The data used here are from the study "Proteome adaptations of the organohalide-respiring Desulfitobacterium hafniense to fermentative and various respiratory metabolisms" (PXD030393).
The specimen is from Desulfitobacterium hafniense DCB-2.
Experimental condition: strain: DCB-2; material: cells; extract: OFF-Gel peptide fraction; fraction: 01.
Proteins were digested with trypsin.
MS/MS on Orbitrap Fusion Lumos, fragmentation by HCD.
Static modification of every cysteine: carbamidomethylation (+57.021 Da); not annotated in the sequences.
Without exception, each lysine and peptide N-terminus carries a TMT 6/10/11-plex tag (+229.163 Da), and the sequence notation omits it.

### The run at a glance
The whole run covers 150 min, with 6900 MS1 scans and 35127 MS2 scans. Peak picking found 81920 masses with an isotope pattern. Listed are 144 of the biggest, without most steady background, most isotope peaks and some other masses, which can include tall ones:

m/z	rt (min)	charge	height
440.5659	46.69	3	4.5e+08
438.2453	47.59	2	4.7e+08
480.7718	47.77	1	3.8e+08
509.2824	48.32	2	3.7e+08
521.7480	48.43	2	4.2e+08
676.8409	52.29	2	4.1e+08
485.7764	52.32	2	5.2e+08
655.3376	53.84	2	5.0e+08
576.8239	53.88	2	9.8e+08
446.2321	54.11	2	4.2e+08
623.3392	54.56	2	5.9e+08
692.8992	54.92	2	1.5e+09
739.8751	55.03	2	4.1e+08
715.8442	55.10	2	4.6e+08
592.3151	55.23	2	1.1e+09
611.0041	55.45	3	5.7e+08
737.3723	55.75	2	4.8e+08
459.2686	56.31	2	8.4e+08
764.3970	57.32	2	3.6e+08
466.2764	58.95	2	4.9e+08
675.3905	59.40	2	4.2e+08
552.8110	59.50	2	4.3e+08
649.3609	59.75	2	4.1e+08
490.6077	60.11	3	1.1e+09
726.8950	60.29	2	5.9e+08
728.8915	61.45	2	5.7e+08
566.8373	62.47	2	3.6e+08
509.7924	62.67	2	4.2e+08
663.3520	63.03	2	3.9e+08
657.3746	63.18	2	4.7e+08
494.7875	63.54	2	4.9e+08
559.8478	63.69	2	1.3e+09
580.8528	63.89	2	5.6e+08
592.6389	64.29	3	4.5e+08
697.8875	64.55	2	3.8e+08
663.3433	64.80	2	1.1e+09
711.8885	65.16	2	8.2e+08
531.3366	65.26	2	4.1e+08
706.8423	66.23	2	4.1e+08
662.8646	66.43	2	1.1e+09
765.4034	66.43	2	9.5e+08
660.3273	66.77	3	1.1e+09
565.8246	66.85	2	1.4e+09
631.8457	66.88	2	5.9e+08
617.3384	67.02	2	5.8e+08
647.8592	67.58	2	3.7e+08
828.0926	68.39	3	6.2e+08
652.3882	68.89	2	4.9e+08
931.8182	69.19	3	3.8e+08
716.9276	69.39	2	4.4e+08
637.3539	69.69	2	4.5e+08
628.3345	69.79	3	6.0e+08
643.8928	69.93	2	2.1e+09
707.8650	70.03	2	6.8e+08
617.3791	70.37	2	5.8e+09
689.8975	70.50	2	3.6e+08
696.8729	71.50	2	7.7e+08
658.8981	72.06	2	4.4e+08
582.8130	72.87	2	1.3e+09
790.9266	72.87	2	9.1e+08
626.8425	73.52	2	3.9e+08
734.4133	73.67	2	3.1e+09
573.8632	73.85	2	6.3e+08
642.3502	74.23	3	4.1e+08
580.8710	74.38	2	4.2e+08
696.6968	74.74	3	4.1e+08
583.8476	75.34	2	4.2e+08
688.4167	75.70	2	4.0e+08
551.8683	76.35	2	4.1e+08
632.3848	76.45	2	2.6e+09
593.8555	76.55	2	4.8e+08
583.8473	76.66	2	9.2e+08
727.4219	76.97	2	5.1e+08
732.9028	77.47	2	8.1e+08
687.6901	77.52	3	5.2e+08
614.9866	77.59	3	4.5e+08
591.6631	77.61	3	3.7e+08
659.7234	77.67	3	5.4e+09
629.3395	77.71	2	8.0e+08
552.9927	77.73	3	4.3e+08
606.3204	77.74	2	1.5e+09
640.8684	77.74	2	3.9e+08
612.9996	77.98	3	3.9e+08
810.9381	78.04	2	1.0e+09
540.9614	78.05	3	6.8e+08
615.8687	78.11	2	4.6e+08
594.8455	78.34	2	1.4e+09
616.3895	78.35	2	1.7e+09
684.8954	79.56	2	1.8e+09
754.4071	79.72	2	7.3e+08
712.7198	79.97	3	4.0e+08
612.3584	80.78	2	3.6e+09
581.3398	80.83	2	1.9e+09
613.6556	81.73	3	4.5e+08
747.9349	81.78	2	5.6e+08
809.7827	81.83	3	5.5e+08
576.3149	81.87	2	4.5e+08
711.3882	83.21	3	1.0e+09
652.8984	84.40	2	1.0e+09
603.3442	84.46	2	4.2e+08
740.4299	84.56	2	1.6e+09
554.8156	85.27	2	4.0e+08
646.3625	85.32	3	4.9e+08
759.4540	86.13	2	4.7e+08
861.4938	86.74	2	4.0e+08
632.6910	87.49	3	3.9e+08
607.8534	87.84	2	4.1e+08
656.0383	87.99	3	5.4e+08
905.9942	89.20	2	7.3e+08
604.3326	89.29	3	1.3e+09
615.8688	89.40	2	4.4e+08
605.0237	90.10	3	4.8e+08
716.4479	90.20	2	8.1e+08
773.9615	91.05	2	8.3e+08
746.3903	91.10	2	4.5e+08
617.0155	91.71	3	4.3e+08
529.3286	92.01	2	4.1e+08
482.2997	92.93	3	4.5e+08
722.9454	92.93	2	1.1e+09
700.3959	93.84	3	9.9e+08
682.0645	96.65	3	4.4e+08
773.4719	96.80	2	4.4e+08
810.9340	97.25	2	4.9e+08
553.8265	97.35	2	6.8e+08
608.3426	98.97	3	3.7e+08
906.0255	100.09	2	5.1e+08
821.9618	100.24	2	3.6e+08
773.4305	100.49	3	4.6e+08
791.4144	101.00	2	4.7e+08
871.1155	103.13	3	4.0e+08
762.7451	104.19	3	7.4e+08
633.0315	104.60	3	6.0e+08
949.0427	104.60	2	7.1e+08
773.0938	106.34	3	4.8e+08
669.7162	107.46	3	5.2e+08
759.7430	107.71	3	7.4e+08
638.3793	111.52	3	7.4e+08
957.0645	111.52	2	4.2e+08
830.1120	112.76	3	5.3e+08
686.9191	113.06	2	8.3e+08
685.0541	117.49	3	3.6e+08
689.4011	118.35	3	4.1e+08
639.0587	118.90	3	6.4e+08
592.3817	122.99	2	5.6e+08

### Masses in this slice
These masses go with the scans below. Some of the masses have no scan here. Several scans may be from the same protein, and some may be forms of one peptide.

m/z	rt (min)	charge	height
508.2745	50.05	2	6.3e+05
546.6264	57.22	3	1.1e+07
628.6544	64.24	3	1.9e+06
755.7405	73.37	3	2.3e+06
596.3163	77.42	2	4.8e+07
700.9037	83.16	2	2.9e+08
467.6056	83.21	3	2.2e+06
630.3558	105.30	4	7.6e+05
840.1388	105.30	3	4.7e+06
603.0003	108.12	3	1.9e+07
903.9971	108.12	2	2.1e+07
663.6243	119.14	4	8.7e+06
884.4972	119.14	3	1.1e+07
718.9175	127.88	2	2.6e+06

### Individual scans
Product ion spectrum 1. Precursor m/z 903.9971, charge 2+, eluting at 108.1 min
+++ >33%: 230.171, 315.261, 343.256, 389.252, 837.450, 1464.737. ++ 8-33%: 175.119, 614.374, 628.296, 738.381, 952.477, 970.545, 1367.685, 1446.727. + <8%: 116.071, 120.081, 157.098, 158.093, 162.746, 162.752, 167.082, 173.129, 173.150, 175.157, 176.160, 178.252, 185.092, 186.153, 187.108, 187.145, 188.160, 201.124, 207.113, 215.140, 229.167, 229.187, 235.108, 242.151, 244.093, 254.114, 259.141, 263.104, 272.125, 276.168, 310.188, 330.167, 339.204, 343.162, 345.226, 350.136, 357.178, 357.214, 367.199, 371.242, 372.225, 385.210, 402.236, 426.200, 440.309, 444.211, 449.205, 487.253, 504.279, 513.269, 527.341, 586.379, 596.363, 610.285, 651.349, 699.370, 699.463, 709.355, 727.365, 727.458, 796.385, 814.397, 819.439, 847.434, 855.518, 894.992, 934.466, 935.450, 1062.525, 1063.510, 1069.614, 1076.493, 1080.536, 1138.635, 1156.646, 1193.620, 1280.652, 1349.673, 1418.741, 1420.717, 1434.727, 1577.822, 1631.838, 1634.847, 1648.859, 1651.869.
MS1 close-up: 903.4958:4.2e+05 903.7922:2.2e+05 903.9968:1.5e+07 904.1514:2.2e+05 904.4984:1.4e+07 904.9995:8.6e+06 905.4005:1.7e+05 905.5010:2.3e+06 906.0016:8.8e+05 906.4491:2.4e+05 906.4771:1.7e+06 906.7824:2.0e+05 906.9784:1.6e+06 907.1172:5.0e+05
Matched peaks:
| m/z | ion |
|---|---|
| 175.12 | y1 +R |
| 276.17 | y2 +T |
| 389.25 | y3 +L |
| 504.28 | y4 +D |
| 651.35 | y5 +F |
| 738.38 | y6 +S |
| 837.45 | y7 +V |
| 952.48 | y8 +D |
| 1080.54 | y9 +Q |
| 1193.62 | y10 +L |
| 1280.65 | y11 +S |
| 1367.69 | y12 +S |
| 1464.74 | y13 +P |
| 343.26 | b1 +L |
| 440.31 | b2 +P |
| 527.34 | b3 +S |
| 614.37 | b4 +S |
| 727.46 | b5 +L |
| 855.52 | b6 +Q |
| 970.55 | b7 +D |
| 1069.61 | b8 +V |
| 1156.65 | b9 +S |
| 1418.74 | b11 +FD |
| 158.09 | y1-NH3 |
| 259.14 | y2-NH3 |
| 371.24 | y3-H2O |
| 372.23 | y3-NH3 |
| 487.25 | y4-NH3 |
| 819.44 | y7-H2O |
| 934.47 | y8-H2O |
| 935.45 | y8-NH3 |
| 1062.53 | y9-H2O |
| 1063.51 | y9-NH3 |
| 1349.67 | y12-H2O |
| 1446.73 | y13-H2O |
| 596.36 | b4-H2O |
| 1138.64 | b9-H2O |
| 315.26 | a1 |
| 586.38 | a4 |
| 699.46 | a5 |
| 894.99 | parent-H2O²⁺ |
| 157.10 | int. PS-CO |
| 167.08 | int. PS-H2O |
| 173.13 | int. SL-CO |
| 185.09 | int. PS |
| 187.11 | int. VS |
| 187.15 | int. LT-CO |
| 201.12 | int. SL |
| 207.11 | int. SF-CO |
| 215.14 | int. LT |
| 235.11 | int. SF |
| 242.15 | int. LQ |
| 244.09 | int. QD |
| 254.11 | int. PSS-H2O |
| 263.10 | int. FD |
| 272.13 | int. PSS |
| 330.17 | int. DLT |
| 343.16 | int. QDV |
| 350.14 | int. SFD |
| 357.18 | int. LQD |
| 385.21 | int. PSSL |
| 444.21 | int. SLQD |
| 449.21 | int. DVSF |
| 513.27 | int. PSSLQ |
| 628.30 | int. PSSLQD |
| 120.08 | Imm-F |
| 230.17 | tag ion |
Top hit: LPSSLQDVSFDLTR (confident, 99%)
Source protein: CRISPR-associated protein, CT1132 family (Dhaf_3938, B8FSG4)

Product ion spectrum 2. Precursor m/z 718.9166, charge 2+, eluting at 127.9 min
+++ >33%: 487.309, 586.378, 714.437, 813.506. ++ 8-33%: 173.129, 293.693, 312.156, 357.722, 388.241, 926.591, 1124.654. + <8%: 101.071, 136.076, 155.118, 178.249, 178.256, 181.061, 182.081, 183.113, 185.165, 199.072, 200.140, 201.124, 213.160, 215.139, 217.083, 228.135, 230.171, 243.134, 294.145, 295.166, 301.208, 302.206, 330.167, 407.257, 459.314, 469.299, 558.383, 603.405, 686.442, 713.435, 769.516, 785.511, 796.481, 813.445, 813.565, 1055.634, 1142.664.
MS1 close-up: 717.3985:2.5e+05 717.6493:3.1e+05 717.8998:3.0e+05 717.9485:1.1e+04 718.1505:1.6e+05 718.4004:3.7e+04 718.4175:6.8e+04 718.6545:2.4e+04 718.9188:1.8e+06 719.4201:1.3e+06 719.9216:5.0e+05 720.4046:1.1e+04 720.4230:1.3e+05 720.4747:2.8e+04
Matched peaks:
| m/z | ion |
|---|---|
| 182.08 | y1 +Y |
| 295.17 | y2 +I |
| 301.21 | b1 +A |
| 388.24 | b2 +S |
| 487.31 | b3 +V |
| 586.38 | b4 +V |
| 714.44 | b5 +Q |
| 813.51 | b6 +V |
| 926.59 | b7 +L |
| 1055.63 | b8 +E |
| 1142.66 | b9 +S |
| 469.30 | b3-H2O |
| 796.48 | b6-NH3 |
| 1124.65 | b9-H2O |
| 459.31 | a3 |
| 558.38 | a4 |
| 686.44 | a5 |
| 785.51 | a6 |
| 173.13 | int. SI-CO |
| 183.11 | int. SI-H2O |
| 185.17 | int. VL-CO |
| 199.07 | int. ES-H2O |
| 200.14 | int. VQ-CO |
| 201.12 | int. SI |
| 213.16 | int. VL |
| 215.14 | int. LE-CO |
| 217.08 | int. ES |
| 228.14 | int. VQ |
| 243.13 | int. LE |
| 312.16 | int. LES-H2O |
| 330.17 | int. LES |
| 101.07 | Imm-Q |
| 136.08 | Imm-Y |
| 230.17 | tag ion |
Top hit: ASVVQVLESIY (confident, 99%)
Source protein: Basic membrane lipoprotein (Dhaf_2259, B8FSS9)

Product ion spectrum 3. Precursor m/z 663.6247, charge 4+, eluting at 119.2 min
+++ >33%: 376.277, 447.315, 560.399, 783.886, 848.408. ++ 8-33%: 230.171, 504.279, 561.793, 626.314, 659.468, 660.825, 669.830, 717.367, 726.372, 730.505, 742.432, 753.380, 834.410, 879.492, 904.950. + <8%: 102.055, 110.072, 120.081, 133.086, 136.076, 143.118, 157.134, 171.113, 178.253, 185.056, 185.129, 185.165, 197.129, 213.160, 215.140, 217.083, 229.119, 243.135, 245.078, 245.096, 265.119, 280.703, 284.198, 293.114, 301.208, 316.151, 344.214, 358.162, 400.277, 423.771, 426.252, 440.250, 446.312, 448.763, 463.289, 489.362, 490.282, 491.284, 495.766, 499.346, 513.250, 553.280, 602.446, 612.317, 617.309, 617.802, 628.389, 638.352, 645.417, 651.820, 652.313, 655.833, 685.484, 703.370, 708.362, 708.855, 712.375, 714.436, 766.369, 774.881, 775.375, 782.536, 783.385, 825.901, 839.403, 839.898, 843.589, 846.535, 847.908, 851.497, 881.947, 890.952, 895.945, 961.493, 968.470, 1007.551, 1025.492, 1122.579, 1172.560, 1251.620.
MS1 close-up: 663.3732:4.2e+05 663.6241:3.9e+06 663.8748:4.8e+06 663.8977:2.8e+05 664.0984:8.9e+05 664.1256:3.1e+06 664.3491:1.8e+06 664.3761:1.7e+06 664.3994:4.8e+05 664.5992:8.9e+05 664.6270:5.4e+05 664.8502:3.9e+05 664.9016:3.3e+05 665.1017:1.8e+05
Matched peaks:
| m/z | ion |
|---|---|
| 376.28 | y1 +K |
| 447.32 | y2 +A |
| 560.40 | y3 +L |
| 280.70 | y3²⁺ |
| 659.47 | y4 +V |
| 730.51 | y5 +A |
| 843.59 | y6 +I |
| 301.21 | b1 +A |
| 400.28 | b2 +V |
| 499.35 | b3 +V |
| 628.39 | b4 +E |
| 742.43 | b5 +N |
| 879.49 | b6 +H |
| 440.25 | b6²⁺ |
| 1007.55 | b7 +Q |
| 504.28 | b7²⁺ |
| 1122.58 | b8 +D |
| 561.79 | b8²⁺ |
| 1251.62 | b9 +E |
| 626.31 | b9²⁺ |
| 669.83 | b10²⁺ +S |
| 726.37 | b11²⁺ +I |
| 783.89 | b12²⁺ +D |
| 848.41 | b13²⁺ +E |
| 904.95 | b14²⁺ +L |
| 961.49 | b15²⁺ +I |
| 495.77 | b7-NH3²⁺ |
| 553.28 | b8-NH3²⁺ |
| 617.31 | b9-H2O²⁺ |
| 617.80 | b9-NH3²⁺ |
| 660.83 | b10-H2O²⁺ |
| 717.37 | b11-H2O²⁺ |
| 774.88 | b12-H2O²⁺ |
| 775.38 | b12-NH3²⁺ |
| 839.40 | b13-H2O²⁺ |
| 839.90 | b13-NH3²⁺ |
| 895.95 | b14-H2O²⁺ |
| 714.44 | a5 |
| 851.50 | a6 |
| 143.12 | int. AV-CO |
| 157.13 | int. IA-CO |
| 171.11 | int. AV |
| 185.13 | int. IA |
| 185.17 | int. VL-CO |
| 213.16 | int. VL |
| 215.14 | int. EL-CO |
| 217.08 | int. ES |
| 229.12 | int. VE |
| 243.14 | int. EL |
| 245.08 | int. DE |
| 284.20 | int. IAV |
| 316.15 | int. SID |
| 358.16 | int. IDE |
| 102.06 | Imm-E |
| 110.07 | Imm-H |
| 230.17 | tag ion |
Top hit: AVVENHQDESIDELIAVLAK (confident, 99%)
Source protein: Transcriptional regulator (Dhaf_3585, B8FQR5)
Probable second peptide in the scan: NFFDSQGFYEIETPM[+15.9949]LIK (4+), giving y2 489.36, b2 491.28, y3 602.45, b3 638.35, b4 753.38, y5 846.54, b6 968.47, b7 1025.49, b8 1172.56

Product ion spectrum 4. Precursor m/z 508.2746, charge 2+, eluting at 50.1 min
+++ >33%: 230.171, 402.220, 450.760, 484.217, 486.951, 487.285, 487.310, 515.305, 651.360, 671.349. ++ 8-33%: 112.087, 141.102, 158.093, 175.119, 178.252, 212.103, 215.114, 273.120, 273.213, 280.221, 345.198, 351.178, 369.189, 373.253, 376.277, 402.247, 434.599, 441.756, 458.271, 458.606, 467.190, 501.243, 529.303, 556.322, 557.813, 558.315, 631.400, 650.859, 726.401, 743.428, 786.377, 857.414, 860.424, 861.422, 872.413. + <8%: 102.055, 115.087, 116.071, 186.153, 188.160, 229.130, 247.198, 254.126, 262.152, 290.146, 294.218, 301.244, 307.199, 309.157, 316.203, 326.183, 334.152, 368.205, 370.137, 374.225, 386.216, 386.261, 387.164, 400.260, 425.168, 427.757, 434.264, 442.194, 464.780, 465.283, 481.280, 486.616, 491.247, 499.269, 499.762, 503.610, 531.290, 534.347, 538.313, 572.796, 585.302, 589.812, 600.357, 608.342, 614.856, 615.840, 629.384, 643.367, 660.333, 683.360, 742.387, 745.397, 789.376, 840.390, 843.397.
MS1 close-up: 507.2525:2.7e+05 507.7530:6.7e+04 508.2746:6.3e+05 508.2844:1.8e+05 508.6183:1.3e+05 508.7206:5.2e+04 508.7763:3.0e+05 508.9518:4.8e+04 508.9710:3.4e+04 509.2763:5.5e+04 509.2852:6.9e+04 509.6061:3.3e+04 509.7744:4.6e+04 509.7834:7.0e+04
Matched peaks:
| m/z | ion |
|---|---|
| 290.15 | y2 +RD |
| 501.24 | y4 +PN |
| 671.35 | y6 +GI |
| 345.20 | b1 +D |
| 402.22 | b2 +G |
| 515.31 | b3 +I |
| 726.40 | b5 +PN |
| 441.76 | b6²⁺ +R |
| 273.12 | y2-NH3 |
| 387.16 | y3-NH3 |
| 484.22 | y4-NH3 |
| 374.23 | a2 |
| 487.31 | a3 |
| 499.27 | parent-H2O²⁺ |
| 499.76 | parent-NH3²⁺ |
| 368.21 | int. PNR |
| 112.09 | Imm-R-NH3 |
| 230.17 | tag ion |
Top hit: DGIPNRD (fairly confident, 85%); alternatively other (doubtful, 15%)
Source protein: CRISPR-associated protein, CT1132 family (Dhaf_3938, B8FSG4)

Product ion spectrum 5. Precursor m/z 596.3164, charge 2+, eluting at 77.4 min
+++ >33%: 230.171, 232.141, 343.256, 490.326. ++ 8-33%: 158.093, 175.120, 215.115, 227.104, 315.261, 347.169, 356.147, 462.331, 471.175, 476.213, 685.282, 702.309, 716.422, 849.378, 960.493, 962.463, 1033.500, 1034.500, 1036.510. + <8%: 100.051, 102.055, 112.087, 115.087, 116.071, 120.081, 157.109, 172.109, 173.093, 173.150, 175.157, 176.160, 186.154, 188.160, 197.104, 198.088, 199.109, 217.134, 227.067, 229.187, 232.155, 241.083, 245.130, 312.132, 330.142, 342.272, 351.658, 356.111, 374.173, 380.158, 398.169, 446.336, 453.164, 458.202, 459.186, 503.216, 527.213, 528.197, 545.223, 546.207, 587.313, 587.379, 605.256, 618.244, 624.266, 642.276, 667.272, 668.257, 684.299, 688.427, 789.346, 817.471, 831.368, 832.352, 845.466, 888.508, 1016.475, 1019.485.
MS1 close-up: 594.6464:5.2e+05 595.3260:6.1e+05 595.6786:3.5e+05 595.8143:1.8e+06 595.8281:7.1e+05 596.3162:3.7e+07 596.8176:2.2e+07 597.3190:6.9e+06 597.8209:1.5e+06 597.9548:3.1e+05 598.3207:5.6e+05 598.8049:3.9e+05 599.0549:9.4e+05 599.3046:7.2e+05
Matched peaks:
| m/z | ion |
|---|---|
| 175.12 | y1 +R |
| 232.14 | y2 +G |
| 347.17 | y3 +D |
| 476.21 | y4 +E |
| 605.26 | y5 +E |
| 702.31 | y6 +P |
| 351.66 | y6²⁺ |
| 849.38 | y7 +F |
| 343.26 | b1 +L |
| 490.33 | b2 +F |
| 587.38 | b3 +P |
| 716.42 | b4 +E |
| 845.47 | b5 +E |
| 960.49 | b6 +D |
| 157.11 | y1-H2O |
| 158.09 | y1-NH3 |
| 215.12 | y2-NH3 |
| 330.14 | y3-NH3 |
| 458.20 | y4-H2O |
| 459.19 | y4-NH3 |
| 684.30 | y6-H2O |
| 685.28 | y6-NH3 |
| 831.37 | y7-H2O |
| 832.35 | y7-NH3 |
| 315.26 | a1 |
| 462.33 | a2 |
| 688.43 | a4 |
| 817.47 | a5 |
| 587.31 | parent-H2O²⁺ |
| 199.11 | int. PE-CO |
| 217.13 | int. FP-CO |
| 227.10 | int. PE |
| 245.13 | int. FP |
| 356.15 | int. PEE |
| 374.17 | int. FPE |
| 471.18 | int. PEED |
| 503.22 | int. FPEE |
| 528.20 | int. PEEDG |
| 102.06 | Imm-E |
| 112.09 | Imm-R-NH3 |
| 120.08 | Imm-F |
| 230.17 | tag ion |
Top hit: LFPEEDGR (confident, 99%)
Source protein: CRISPR-associated protein, CT1132 family (Dhaf_3938, B8FSG4)

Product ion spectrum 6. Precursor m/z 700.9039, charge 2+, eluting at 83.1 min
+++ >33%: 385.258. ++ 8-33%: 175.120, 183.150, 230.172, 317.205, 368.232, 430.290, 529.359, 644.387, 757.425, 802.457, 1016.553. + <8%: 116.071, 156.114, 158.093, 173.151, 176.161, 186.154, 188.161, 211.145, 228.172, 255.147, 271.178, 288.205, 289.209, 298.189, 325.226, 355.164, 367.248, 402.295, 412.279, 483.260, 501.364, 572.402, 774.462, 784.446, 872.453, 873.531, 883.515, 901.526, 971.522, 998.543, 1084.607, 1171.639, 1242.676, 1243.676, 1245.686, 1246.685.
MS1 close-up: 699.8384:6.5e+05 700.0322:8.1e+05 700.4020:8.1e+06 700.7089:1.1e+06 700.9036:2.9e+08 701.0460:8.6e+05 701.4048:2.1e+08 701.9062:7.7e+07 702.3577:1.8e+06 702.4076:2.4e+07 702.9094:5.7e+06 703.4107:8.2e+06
Matched peaks:
| m/z | ion |
|---|---|
| 175.12 | y1 +R |
| 288.21 | y2 +I |
| 385.26 | y3 +P |
| 757.43 | y7 |
| 872.45 | y8 +D |
| 971.52 | y9 +V |
| 1084.61 | y10 +L |
| 317.21 | b1 +S |
| 430.29 | b2 +L |
| 529.36 | b3 +V |
| 644.39 | b4 +D |
| 802.46 | b6 +GT |
| 901.53 | b7 +V |
| 1016.55 | b8 +D |
| 158.09 | y1-NH3 |
| 271.18 | y2-NH3 |
| 367.25 | y3-H2O |
| 368.23 | y3-NH3 |
| 483.26 | y4-NH3 |
| 412.28 | b2-H2O |
| 784.45 | b6-H2O |
| 883.52 | b7-H2O |
| 998.54 | b8-H2O |
| 289.21 | a1 |
| 402.30 | a2 |
| 501.36 | a3 |
| 774.46 | a6 |
| 873.53 | a7 |
| 183.15 | int. PI-CO |
| 211.15 | int. PI |
| 230.17 | tag ion |
Top hit: SLVDGTVDPIR (confident, 99%)
Source protein: Basic membrane lipoprotein (Dhaf_2259, B8FSS9)

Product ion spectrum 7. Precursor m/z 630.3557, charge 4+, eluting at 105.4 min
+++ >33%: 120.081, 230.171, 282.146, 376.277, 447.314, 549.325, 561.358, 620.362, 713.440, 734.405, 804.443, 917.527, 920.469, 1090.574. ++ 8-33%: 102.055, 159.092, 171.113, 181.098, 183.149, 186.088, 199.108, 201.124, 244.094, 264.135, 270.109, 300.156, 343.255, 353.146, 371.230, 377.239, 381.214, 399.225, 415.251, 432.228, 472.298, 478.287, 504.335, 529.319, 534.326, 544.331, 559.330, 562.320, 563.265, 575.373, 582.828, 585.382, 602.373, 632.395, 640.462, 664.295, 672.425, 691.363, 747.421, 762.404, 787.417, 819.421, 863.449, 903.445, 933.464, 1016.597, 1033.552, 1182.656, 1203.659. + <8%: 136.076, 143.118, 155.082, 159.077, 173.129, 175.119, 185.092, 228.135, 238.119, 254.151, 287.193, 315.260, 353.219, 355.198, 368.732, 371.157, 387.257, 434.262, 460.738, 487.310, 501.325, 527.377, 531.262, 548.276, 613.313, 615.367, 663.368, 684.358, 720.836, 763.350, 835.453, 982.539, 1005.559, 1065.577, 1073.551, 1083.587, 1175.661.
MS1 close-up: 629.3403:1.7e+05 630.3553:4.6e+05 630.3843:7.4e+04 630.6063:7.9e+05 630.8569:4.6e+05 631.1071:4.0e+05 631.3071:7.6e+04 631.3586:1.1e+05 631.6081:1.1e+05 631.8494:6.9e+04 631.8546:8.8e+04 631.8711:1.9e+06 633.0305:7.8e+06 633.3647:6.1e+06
Matched peaks:
| m/z | ion |
|---|---|
| 376.28 | y1 +K |
| 447.31 | y2 +A |
| 561.36 | y3 +N |
| 632.40 | y4 +A |
| 747.42 | y5 +D |
| 804.44 | y6 +G |
| 917.53 | y7 +I |
| 1016.60 | y8 +V |
| 559.33 | y9²⁺ +T |
| 377.24 | b1 +F |
| 478.29 | b2 +T |
| 549.33 | b3 +A |
| 620.36 | b4 +A |
| 734.41 | b5 +N |
| 863.45 | b6 +E |
| 920.47 | b7 +G |
| 1033.55 | b8 +I |
| 1090.57 | b9 +G |
| 1203.66 | b10 +L |
| 544.33 | y3-NH3 |
| 615.37 | y4-NH3 |
| 787.42 | y6-NH3 |
| 903.45 | b7-NH3 |
| 1073.55 | b9-NH3 |
| 835.45 | a6 |
| 1005.56 | a8 |
| 1175.66 | a10 |
| 143.12 | int. GI-CO |
| 171.11 | int. GI |
| 173.13 | int. TV-CO |
| 181.10 | int. PT-H2O |
| 186.09 | int. AN |
| 199.11 | int. PT |
| 201.12 | int. TV |
| 228.14 | int. GIG |
| 244.09 | int. NE |
| 282.15 | int. EGI-H2O |
| 300.16 | int. EGI |
| 371.23 | int. TVIG |
| 399.23 | int. PTTV |
| 102.06 | Imm-E |
| 120.08 | Imm-F |
| 230.17 | tag ion |
Top hit: FTAANEGIGLPTTVIGDANAK (confident, 99%)
Source protein: Basic membrane lipoprotein (Dhaf_2259, B8FSS9)

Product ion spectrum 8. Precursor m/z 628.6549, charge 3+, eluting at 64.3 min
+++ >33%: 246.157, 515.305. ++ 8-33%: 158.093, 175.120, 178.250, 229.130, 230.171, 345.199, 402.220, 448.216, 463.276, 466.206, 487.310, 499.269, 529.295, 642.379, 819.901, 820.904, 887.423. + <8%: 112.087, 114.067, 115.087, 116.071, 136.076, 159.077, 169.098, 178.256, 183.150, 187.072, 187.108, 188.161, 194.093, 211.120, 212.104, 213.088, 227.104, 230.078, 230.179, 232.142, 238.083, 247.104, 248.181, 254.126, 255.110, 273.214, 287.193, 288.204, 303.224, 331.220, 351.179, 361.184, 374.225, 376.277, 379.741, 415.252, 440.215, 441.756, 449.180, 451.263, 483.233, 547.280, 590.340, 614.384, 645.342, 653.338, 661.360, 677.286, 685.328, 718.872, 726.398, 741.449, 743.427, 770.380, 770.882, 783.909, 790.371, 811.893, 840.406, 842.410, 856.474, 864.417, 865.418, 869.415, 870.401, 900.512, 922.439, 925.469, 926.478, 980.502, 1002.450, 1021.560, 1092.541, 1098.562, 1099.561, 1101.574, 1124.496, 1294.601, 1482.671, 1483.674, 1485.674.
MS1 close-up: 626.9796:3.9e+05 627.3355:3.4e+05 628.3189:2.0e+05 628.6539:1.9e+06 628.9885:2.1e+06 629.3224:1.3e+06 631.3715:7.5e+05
Relative to scan 4, this peptide measures about 868.41 Da heavier. Recurring here: scan 4's b1, b2, b3, b5 and b6²⁺.
Matched peaks:
| m/z | ion |
|---|---|
| 175.12 | y1 +R |
| 246.16 | y2 +A |
| 361.18 | y3 +D |
| 448.22 | y4 +S |
| 677.29 | y6 +ND |
| 790.37 | y7 +L |
| 887.42 | y8 +P |
| 1002.45 | y9 +D |
| 685.33 | y12²⁺ +PNR |
| 770.38 | y14²⁺ +GI |
| 345.20 | b1 +D |
| 402.22 | b2 +G |
| 515.31 | b3 +I |
| 726.40 | b5 +PN |
| 441.76 | b6²⁺ +R |
| 499.27 | b7²⁺ +D |
| 661.36 | b10²⁺ +PLN |
| 718.87 | b11²⁺ +D |
| 819.90 | b13²⁺ +SD |
| 158.09 | y1-NH3 |
| 229.13 | y2-NH3 |
| 869.42 | y8-H2O |
| 870.40 | y8-NH3 |
| 980.50 | b7-NH3 |
| 374.23 | a2 |
| 487.31 | a3 |
| 159.08 | int. DA-CO |
| 187.07 | int. DA |
| 212.10 | int. PN |
| 213.09 | int. DP |
| 230.08 | int. ND |
| 440.22 | int. DPLN |
| 483.23 | int. PNRD |
| 112.09 | Imm-R-NH3 |
| 230.17 | tag ion |
| 770.88 | y14²⁺ M+1 |
Top hit: DGIPNRDPLNDSDAR (confident, 99%)
Source protein: CRISPR-associated protein, CT1132 family (Dhaf_3938, B8FSG4)

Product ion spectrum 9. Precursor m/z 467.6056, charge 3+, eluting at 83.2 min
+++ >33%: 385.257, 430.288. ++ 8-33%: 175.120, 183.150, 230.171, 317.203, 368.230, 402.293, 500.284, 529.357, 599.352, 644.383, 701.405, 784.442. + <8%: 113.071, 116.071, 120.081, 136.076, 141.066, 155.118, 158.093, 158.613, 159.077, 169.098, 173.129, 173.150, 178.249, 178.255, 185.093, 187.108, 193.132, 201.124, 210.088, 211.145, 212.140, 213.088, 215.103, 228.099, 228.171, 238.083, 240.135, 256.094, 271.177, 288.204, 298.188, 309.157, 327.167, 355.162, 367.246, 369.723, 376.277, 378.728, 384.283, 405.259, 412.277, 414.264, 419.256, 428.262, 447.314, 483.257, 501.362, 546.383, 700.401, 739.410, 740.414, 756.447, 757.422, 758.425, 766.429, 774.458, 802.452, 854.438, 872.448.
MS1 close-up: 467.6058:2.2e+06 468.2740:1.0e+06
The same neutral mass as scan 6, in a different charge state and at about the same time. Shared peaks include scan 6's b3, b4, b6, y1, y2, y3, y7 and y8.
Matched peaks:
| m/z | ion |
|---|---|
| 175.12 | y1 +R |
| 288.20 | y2 +I |
| 385.26 | y3 +P |
| 193.13 | y3²⁺ |
| 500.28 | y4 +D |
| 599.35 | y5 +V |
| 700.40 | y6 +T |
| 757.42 | y7 +G |
| 872.45 | y8 +D |
| 317.20 | b1 +S |
| 430.29 | b2 +L |
| 529.36 | b3 +V |
| 644.38 | b4 +D |
| 701.41 | b5 +G |
| 802.45 | b6 +T |
| 158.09 | y1-NH3 |
| 271.18 | y2-NH3 |
| 367.25 | y3-H2O |
| 368.23 | y3-NH3 |
| 483.26 | y4-NH3 |
| 739.41 | y7-H2O |
| 854.44 | y8-H2O |
| 412.28 | b2-H2O |
| 784.44 | b6-H2O |
| 402.29 | a2 |
| 501.36 | a3 |
| 774.46 | a6 |
| 141.07 | int. GT-H2O |
| 159.08 | int. GT |
| 173.13 | int. TV-CO |
| 183.15 | int. PI-CO |
| 185.09 | int. DP-CO |
| 187.11 | int. VD-CO |
| 201.12 | int. TV |
| 211.15 | int. PI |
| 213.09 | int. DP |
| 215.10 | int. VD |
| 230.17 | tag ion |
Top hit: SLVDGTVDPIR (confident, 99%)
Source protein: Basic membrane lipoprotein (Dhaf_2259, B8FSS9)

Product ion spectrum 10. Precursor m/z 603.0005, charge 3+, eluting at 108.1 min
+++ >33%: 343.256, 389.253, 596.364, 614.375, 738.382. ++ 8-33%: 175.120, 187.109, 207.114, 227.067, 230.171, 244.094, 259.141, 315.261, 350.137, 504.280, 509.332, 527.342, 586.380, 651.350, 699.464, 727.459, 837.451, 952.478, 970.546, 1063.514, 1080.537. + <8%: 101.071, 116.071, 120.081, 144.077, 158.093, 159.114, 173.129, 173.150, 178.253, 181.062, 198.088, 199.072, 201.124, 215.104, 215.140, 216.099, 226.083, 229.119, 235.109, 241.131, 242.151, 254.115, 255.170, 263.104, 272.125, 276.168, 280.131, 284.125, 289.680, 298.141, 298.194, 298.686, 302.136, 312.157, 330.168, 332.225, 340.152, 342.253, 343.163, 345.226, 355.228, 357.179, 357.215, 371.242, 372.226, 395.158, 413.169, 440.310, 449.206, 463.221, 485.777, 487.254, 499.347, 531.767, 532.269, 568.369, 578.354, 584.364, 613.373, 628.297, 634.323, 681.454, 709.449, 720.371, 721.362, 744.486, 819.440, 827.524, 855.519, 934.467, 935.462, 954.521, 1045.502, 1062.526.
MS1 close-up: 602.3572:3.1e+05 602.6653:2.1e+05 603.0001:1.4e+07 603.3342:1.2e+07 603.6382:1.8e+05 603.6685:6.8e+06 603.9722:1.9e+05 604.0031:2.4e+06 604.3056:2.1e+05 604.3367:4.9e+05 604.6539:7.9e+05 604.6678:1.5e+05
Same neutral mass as scan 1, at another charge and at about the same time. The peaks in common include scan 1's y2, y3, y4, y5, y6, y7, y8 and y9.
Matched peaks:
| m/z | ion |
|---|---|
| 175.12 | y1 +R |
| 276.17 | y2 +T |
| 389.25 | y3 +L |
| 504.28 | y4 +D |
| 651.35 | y5 +F |
| 738.38 | y6 +S |
| 837.45 | y7 +V |
| 952.48 | y8 +D |
| 1080.54 | y9 +Q |
| 343.26 | b1 +L |
| 440.31 | b2 +P |
| 527.34 | b3 +S |
| 614.38 | b4 +S |
| 727.46 | b5 +L |
| 855.52 | b6 +Q |
| 970.55 | b7 +D |
| 158.09 | y1-NH3 |
| 259.14 | y2-NH3 |
| 371.24 | y3-H2O |
| 372.23 | y3-NH3 |
| 487.25 | y4-NH3 |
| 634.32 | y5-NH3 |
| 720.37 | y6-H2O |
| 721.36 | y6-NH3 |
| 819.44 | y7-H2O |
| 934.47 | y8-H2O |
| 1062.53 | y9-H2O |
| 1063.51 | y9-NH3 |
| 531.77 | y9-H2O²⁺ |
| 509.33 | b3-H2O |
| 596.36 | b4-H2O |
| 709.45 | b5-H2O |
| 315.26 | a1 |
| 499.35 | a3 |
| 586.38 | a4 |
| 699.46 | a5 |
| 827.52 | a6 |
| 159.11 | int. VS-CO |
| 173.13 | int. SL-CO |
| 187.11 | int. VS |
| 201.12 | int. SL |
| 207.11 | int. SF-CO |
| 215.10 | int. DV |
| 215.14 | int. LT |
| 216.10 | int. QD-CO |
| 229.12 | int. DL |
| 235.11 | int. SF |
| 242.15 | int. LQ |
| 244.09 | int. QD |
| 254.12 | int. PSS-H2O |
| 263.10 | int. FD |
| 272.13 | int. PSS |
| 284.13 | int. DVS-H2O |
| 302.14 | int. DVS |
| 312.16 | int. DLT-H2O |
| 330.17 | int. DLT |
| 343.16 | int. QDV |
| 350.14 | int. SFD |
| 357.18 | int. LQD |
| 449.21 | int. DVSF |
| 463.22 | int. SFDL |
| 628.30 | int. PSSLQD |
| 101.07 | Imm-Q |
| 120.08 | Imm-F |
| 230.17 | tag ion |
| 532.27 | y9-H2O²⁺ M+1 |
Top hit: LPSSLQDVSFDLTR (confident, 99%)
Source protein: CRISPR-associated protein, CT1132 family (Dhaf_3938, B8FSG4)

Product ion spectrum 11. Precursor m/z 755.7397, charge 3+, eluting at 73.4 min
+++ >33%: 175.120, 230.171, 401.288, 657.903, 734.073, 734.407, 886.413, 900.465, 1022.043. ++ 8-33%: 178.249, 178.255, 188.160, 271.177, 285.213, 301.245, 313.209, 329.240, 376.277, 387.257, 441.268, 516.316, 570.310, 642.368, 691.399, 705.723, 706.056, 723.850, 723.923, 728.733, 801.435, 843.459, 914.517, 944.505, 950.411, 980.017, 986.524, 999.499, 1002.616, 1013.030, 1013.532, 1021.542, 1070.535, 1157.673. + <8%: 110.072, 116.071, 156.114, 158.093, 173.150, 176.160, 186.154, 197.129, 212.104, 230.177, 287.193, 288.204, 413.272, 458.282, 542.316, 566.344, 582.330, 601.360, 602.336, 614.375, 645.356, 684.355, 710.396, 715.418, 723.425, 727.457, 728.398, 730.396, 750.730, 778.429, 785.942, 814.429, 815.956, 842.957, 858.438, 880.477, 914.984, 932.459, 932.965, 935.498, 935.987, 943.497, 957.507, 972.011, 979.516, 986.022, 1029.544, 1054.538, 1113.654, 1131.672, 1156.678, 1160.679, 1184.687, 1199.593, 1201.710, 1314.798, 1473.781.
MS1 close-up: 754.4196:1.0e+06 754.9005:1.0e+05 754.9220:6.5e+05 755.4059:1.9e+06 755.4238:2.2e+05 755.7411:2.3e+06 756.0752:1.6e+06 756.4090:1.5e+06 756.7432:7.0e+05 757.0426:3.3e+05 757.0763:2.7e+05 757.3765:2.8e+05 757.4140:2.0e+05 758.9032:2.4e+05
Matched peaks:
| m/z | ion |
|---|---|
| 175.12 | y1 +R |
| 288.20 | y2 +I |
| 401.29 | y3 +I |
| 516.32 | y4 +D |
| 645.36 | y5 +E |
| 1002.62 | y6 +K |
| 1201.71 | y8 +AQ |
| 601.36 | y8²⁺ |
| 1314.80 | y9 +L |
| 657.90 | y9²⁺ |
| 715.42 | y10²⁺ +D |
| 815.96 | y12²⁺ +NS |
| 880.48 | y13²⁺ +E |
| 944.51 | y14²⁺ +Q |
| 950.41 | b6 |
| 932.46 | b12²⁺ |
| 158.09 | y1-NH3 |
| 271.18 | y2-NH3 |
| 1113.65 | y7-NH3 |
| 1184.69 | y8-NH3 |
| 935.50 | y14-H2O²⁺ |
| 935.99 | y14-NH3²⁺ |
| 441.27 | b2-CH4SO |
| 570.31 | b3-CH4SO |
| 684.36 | b4-CH4SO |
| 886.41 | b6-CH4SO |
| 999.50 | b7-CH4SO |
| 1070.54 | b8-CH4SO |
| 734.07 | parent-CH4SO³⁺ |
| 602.34 | int. KED |
| 730.40 | int. QKED |
| 230.17 | tag ion |
| 734.41 | parent-CH4SO³⁺ M+1 |
| 932.97 | b12²⁺ M+1 |
Top hit: M[+15.9949]QENSDLAQKEDIIR as its M+1 isotope (confident, 99%)
Source protein: Transcriptional regulator (Dhaf_3585, B8FQR5)

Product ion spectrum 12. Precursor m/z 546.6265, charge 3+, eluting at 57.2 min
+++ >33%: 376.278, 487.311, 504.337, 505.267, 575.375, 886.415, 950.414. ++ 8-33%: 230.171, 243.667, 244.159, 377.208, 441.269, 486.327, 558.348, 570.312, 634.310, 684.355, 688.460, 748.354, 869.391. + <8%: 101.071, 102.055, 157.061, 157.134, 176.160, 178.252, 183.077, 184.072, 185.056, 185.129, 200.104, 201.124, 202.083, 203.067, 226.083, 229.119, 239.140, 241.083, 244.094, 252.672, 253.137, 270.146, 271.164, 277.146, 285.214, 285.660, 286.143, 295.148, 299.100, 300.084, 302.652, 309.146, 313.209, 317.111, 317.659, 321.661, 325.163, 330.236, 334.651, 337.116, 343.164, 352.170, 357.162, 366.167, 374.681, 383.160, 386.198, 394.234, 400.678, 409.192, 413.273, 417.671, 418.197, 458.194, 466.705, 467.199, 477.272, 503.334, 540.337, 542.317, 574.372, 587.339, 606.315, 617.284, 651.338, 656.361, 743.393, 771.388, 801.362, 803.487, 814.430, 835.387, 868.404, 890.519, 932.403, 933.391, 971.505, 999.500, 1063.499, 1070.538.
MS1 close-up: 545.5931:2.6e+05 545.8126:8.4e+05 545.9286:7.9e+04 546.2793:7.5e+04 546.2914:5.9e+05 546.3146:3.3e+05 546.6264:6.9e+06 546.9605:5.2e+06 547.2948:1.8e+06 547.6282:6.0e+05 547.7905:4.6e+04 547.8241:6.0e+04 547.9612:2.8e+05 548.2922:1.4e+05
Matched peaks:
| m/z | ion |
|---|---|
| 376.28 | y1 +K |
| 504.34 | y2 +Q |
| 252.67 | y2²⁺ |
| 575.38 | y3 +A |
| 688.46 | y4 +L |
| 803.49 | y5 +D |
| 890.52 | y6 +S |
| 377.21 | b1 +M[+15.9949] |
| 505.27 | b2 +Q |
| 634.31 | b3 +E |
| 748.35 | b4 +N |
| 835.39 | b5 +S |
| 950.41 | b6 +D |
| 1063.50 | b7 +L |
| 486.33 | y2-H2O |
| 487.31 | y2-NH3 |
| 244.16 | y2-NH3²⁺ |
| 558.35 | y3-NH3 |
| 441.27 | b2-CH4SO |
| 570.31 | b3-CH4SO |
| 617.28 | b3-NH3 |
| 684.36 | b4-CH4SO |
| 771.39 | b5-CH4SO |
| 886.42 | b6-CH4SO |
| 932.40 | b6-H2O |
| 933.39 | b6-NH3 |
| 999.50 | b7-CH4SO |
| 1070.54 | b8-CH4SO |
| 477.27 | a2 |
| 606.32 | a3 |
| 157.13 | int. LA-CO |
| 184.07 | int. NS-H2O |
| 185.06 | int. SD-H2O |
| 185.13 | int. LA |
| 200.10 | int. AQ |
| 201.12 | int. DL-CO |
| 202.08 | int. NS |
| 203.07 | int. SD |
| 226.08 | int. EN-H2O |
| 229.12 | int. DL |
| 244.09 | int. EN |
| 299.10 | int. NSD-H2O |
| 317.11 | int. NSD |
| 101.07 | Imm-Q |
| 102.06 | Imm-E |
| 230.17 | tag ion |
Top hit: M[+15.9949]QENSDLAQK (confident, 99%)
Source protein: Transcriptional regulator (Dhaf_3585, B8FQR5)

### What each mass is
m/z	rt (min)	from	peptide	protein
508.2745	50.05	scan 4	DGIPNRD	CRISPR-associated protein, CT1132 family (B8FSG4)
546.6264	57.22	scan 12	M[+15.9949]QENSDLAQK	Transcriptional regulator (B8FQR5)
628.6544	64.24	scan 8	DGIPNRDPLNDSDAR	CRISPR-associated protein, CT1132 family (B8FSG4)
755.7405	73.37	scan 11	M[+15.9949]QENSDLAQKEDIIR as its M+1 isotope	Transcriptional regulator (B8FQR5)
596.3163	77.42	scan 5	LFPEEDGR	CRISPR-associated protein, CT1132 family (B8FSG4)
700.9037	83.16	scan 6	SLVDGTVDPIR	Basic membrane lipoprotein (B8FSS9)
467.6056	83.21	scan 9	SLVDGTVDPIR	Basic membrane lipoprotein (B8FSS9)
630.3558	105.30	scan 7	FTAANEGIGLPTTVIGDANAK	Basic membrane lipoprotein (B8FSS9)
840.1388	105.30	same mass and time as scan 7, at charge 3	FTAANEGIGLPTTVIGDANAK	Basic membrane lipoprotein (B8FSS9)
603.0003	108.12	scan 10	LPSSLQDVSFDLTR	CRISPR-associated protein, CT1132 family (B8FSG4)
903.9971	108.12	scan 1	LPSSLQDVSFDLTR	CRISPR-associated protein, CT1132 family (B8FSG4)
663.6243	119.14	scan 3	AVVENHQDESIDELIAVLAK	Transcriptional regulator (B8FQR5)
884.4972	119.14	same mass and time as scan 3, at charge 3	AVVENHQDESIDELIAVLAK	Transcriptional regulator (B8FQR5)
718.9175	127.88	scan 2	ASVVQVLESIY	Basic membrane lipoprotein (B8FSS9)

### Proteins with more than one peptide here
- Scans 1, 4, 5, 8 and 10: 4 peptides of CRISPR-associated protein, CT1132 family (Dhaf_3938, B8FSG4). These scans cover residues 14-28, 30-37 and 266-279 of its 316 residues.
- Scans 2, 6, 7 and 9: 3 peptides of Basic membrane lipoprotein (Dhaf_2259, B8FSS9). These scans cover residues 290-300, 315-335 and 354-364 of its 394 residues.
- Scans 3, 11 and 12: 3 peptides of Transcriptional regulator (Dhaf_3585, B8FQR5). These scans cover residues 1-15 and 70-89 of its 92 residues.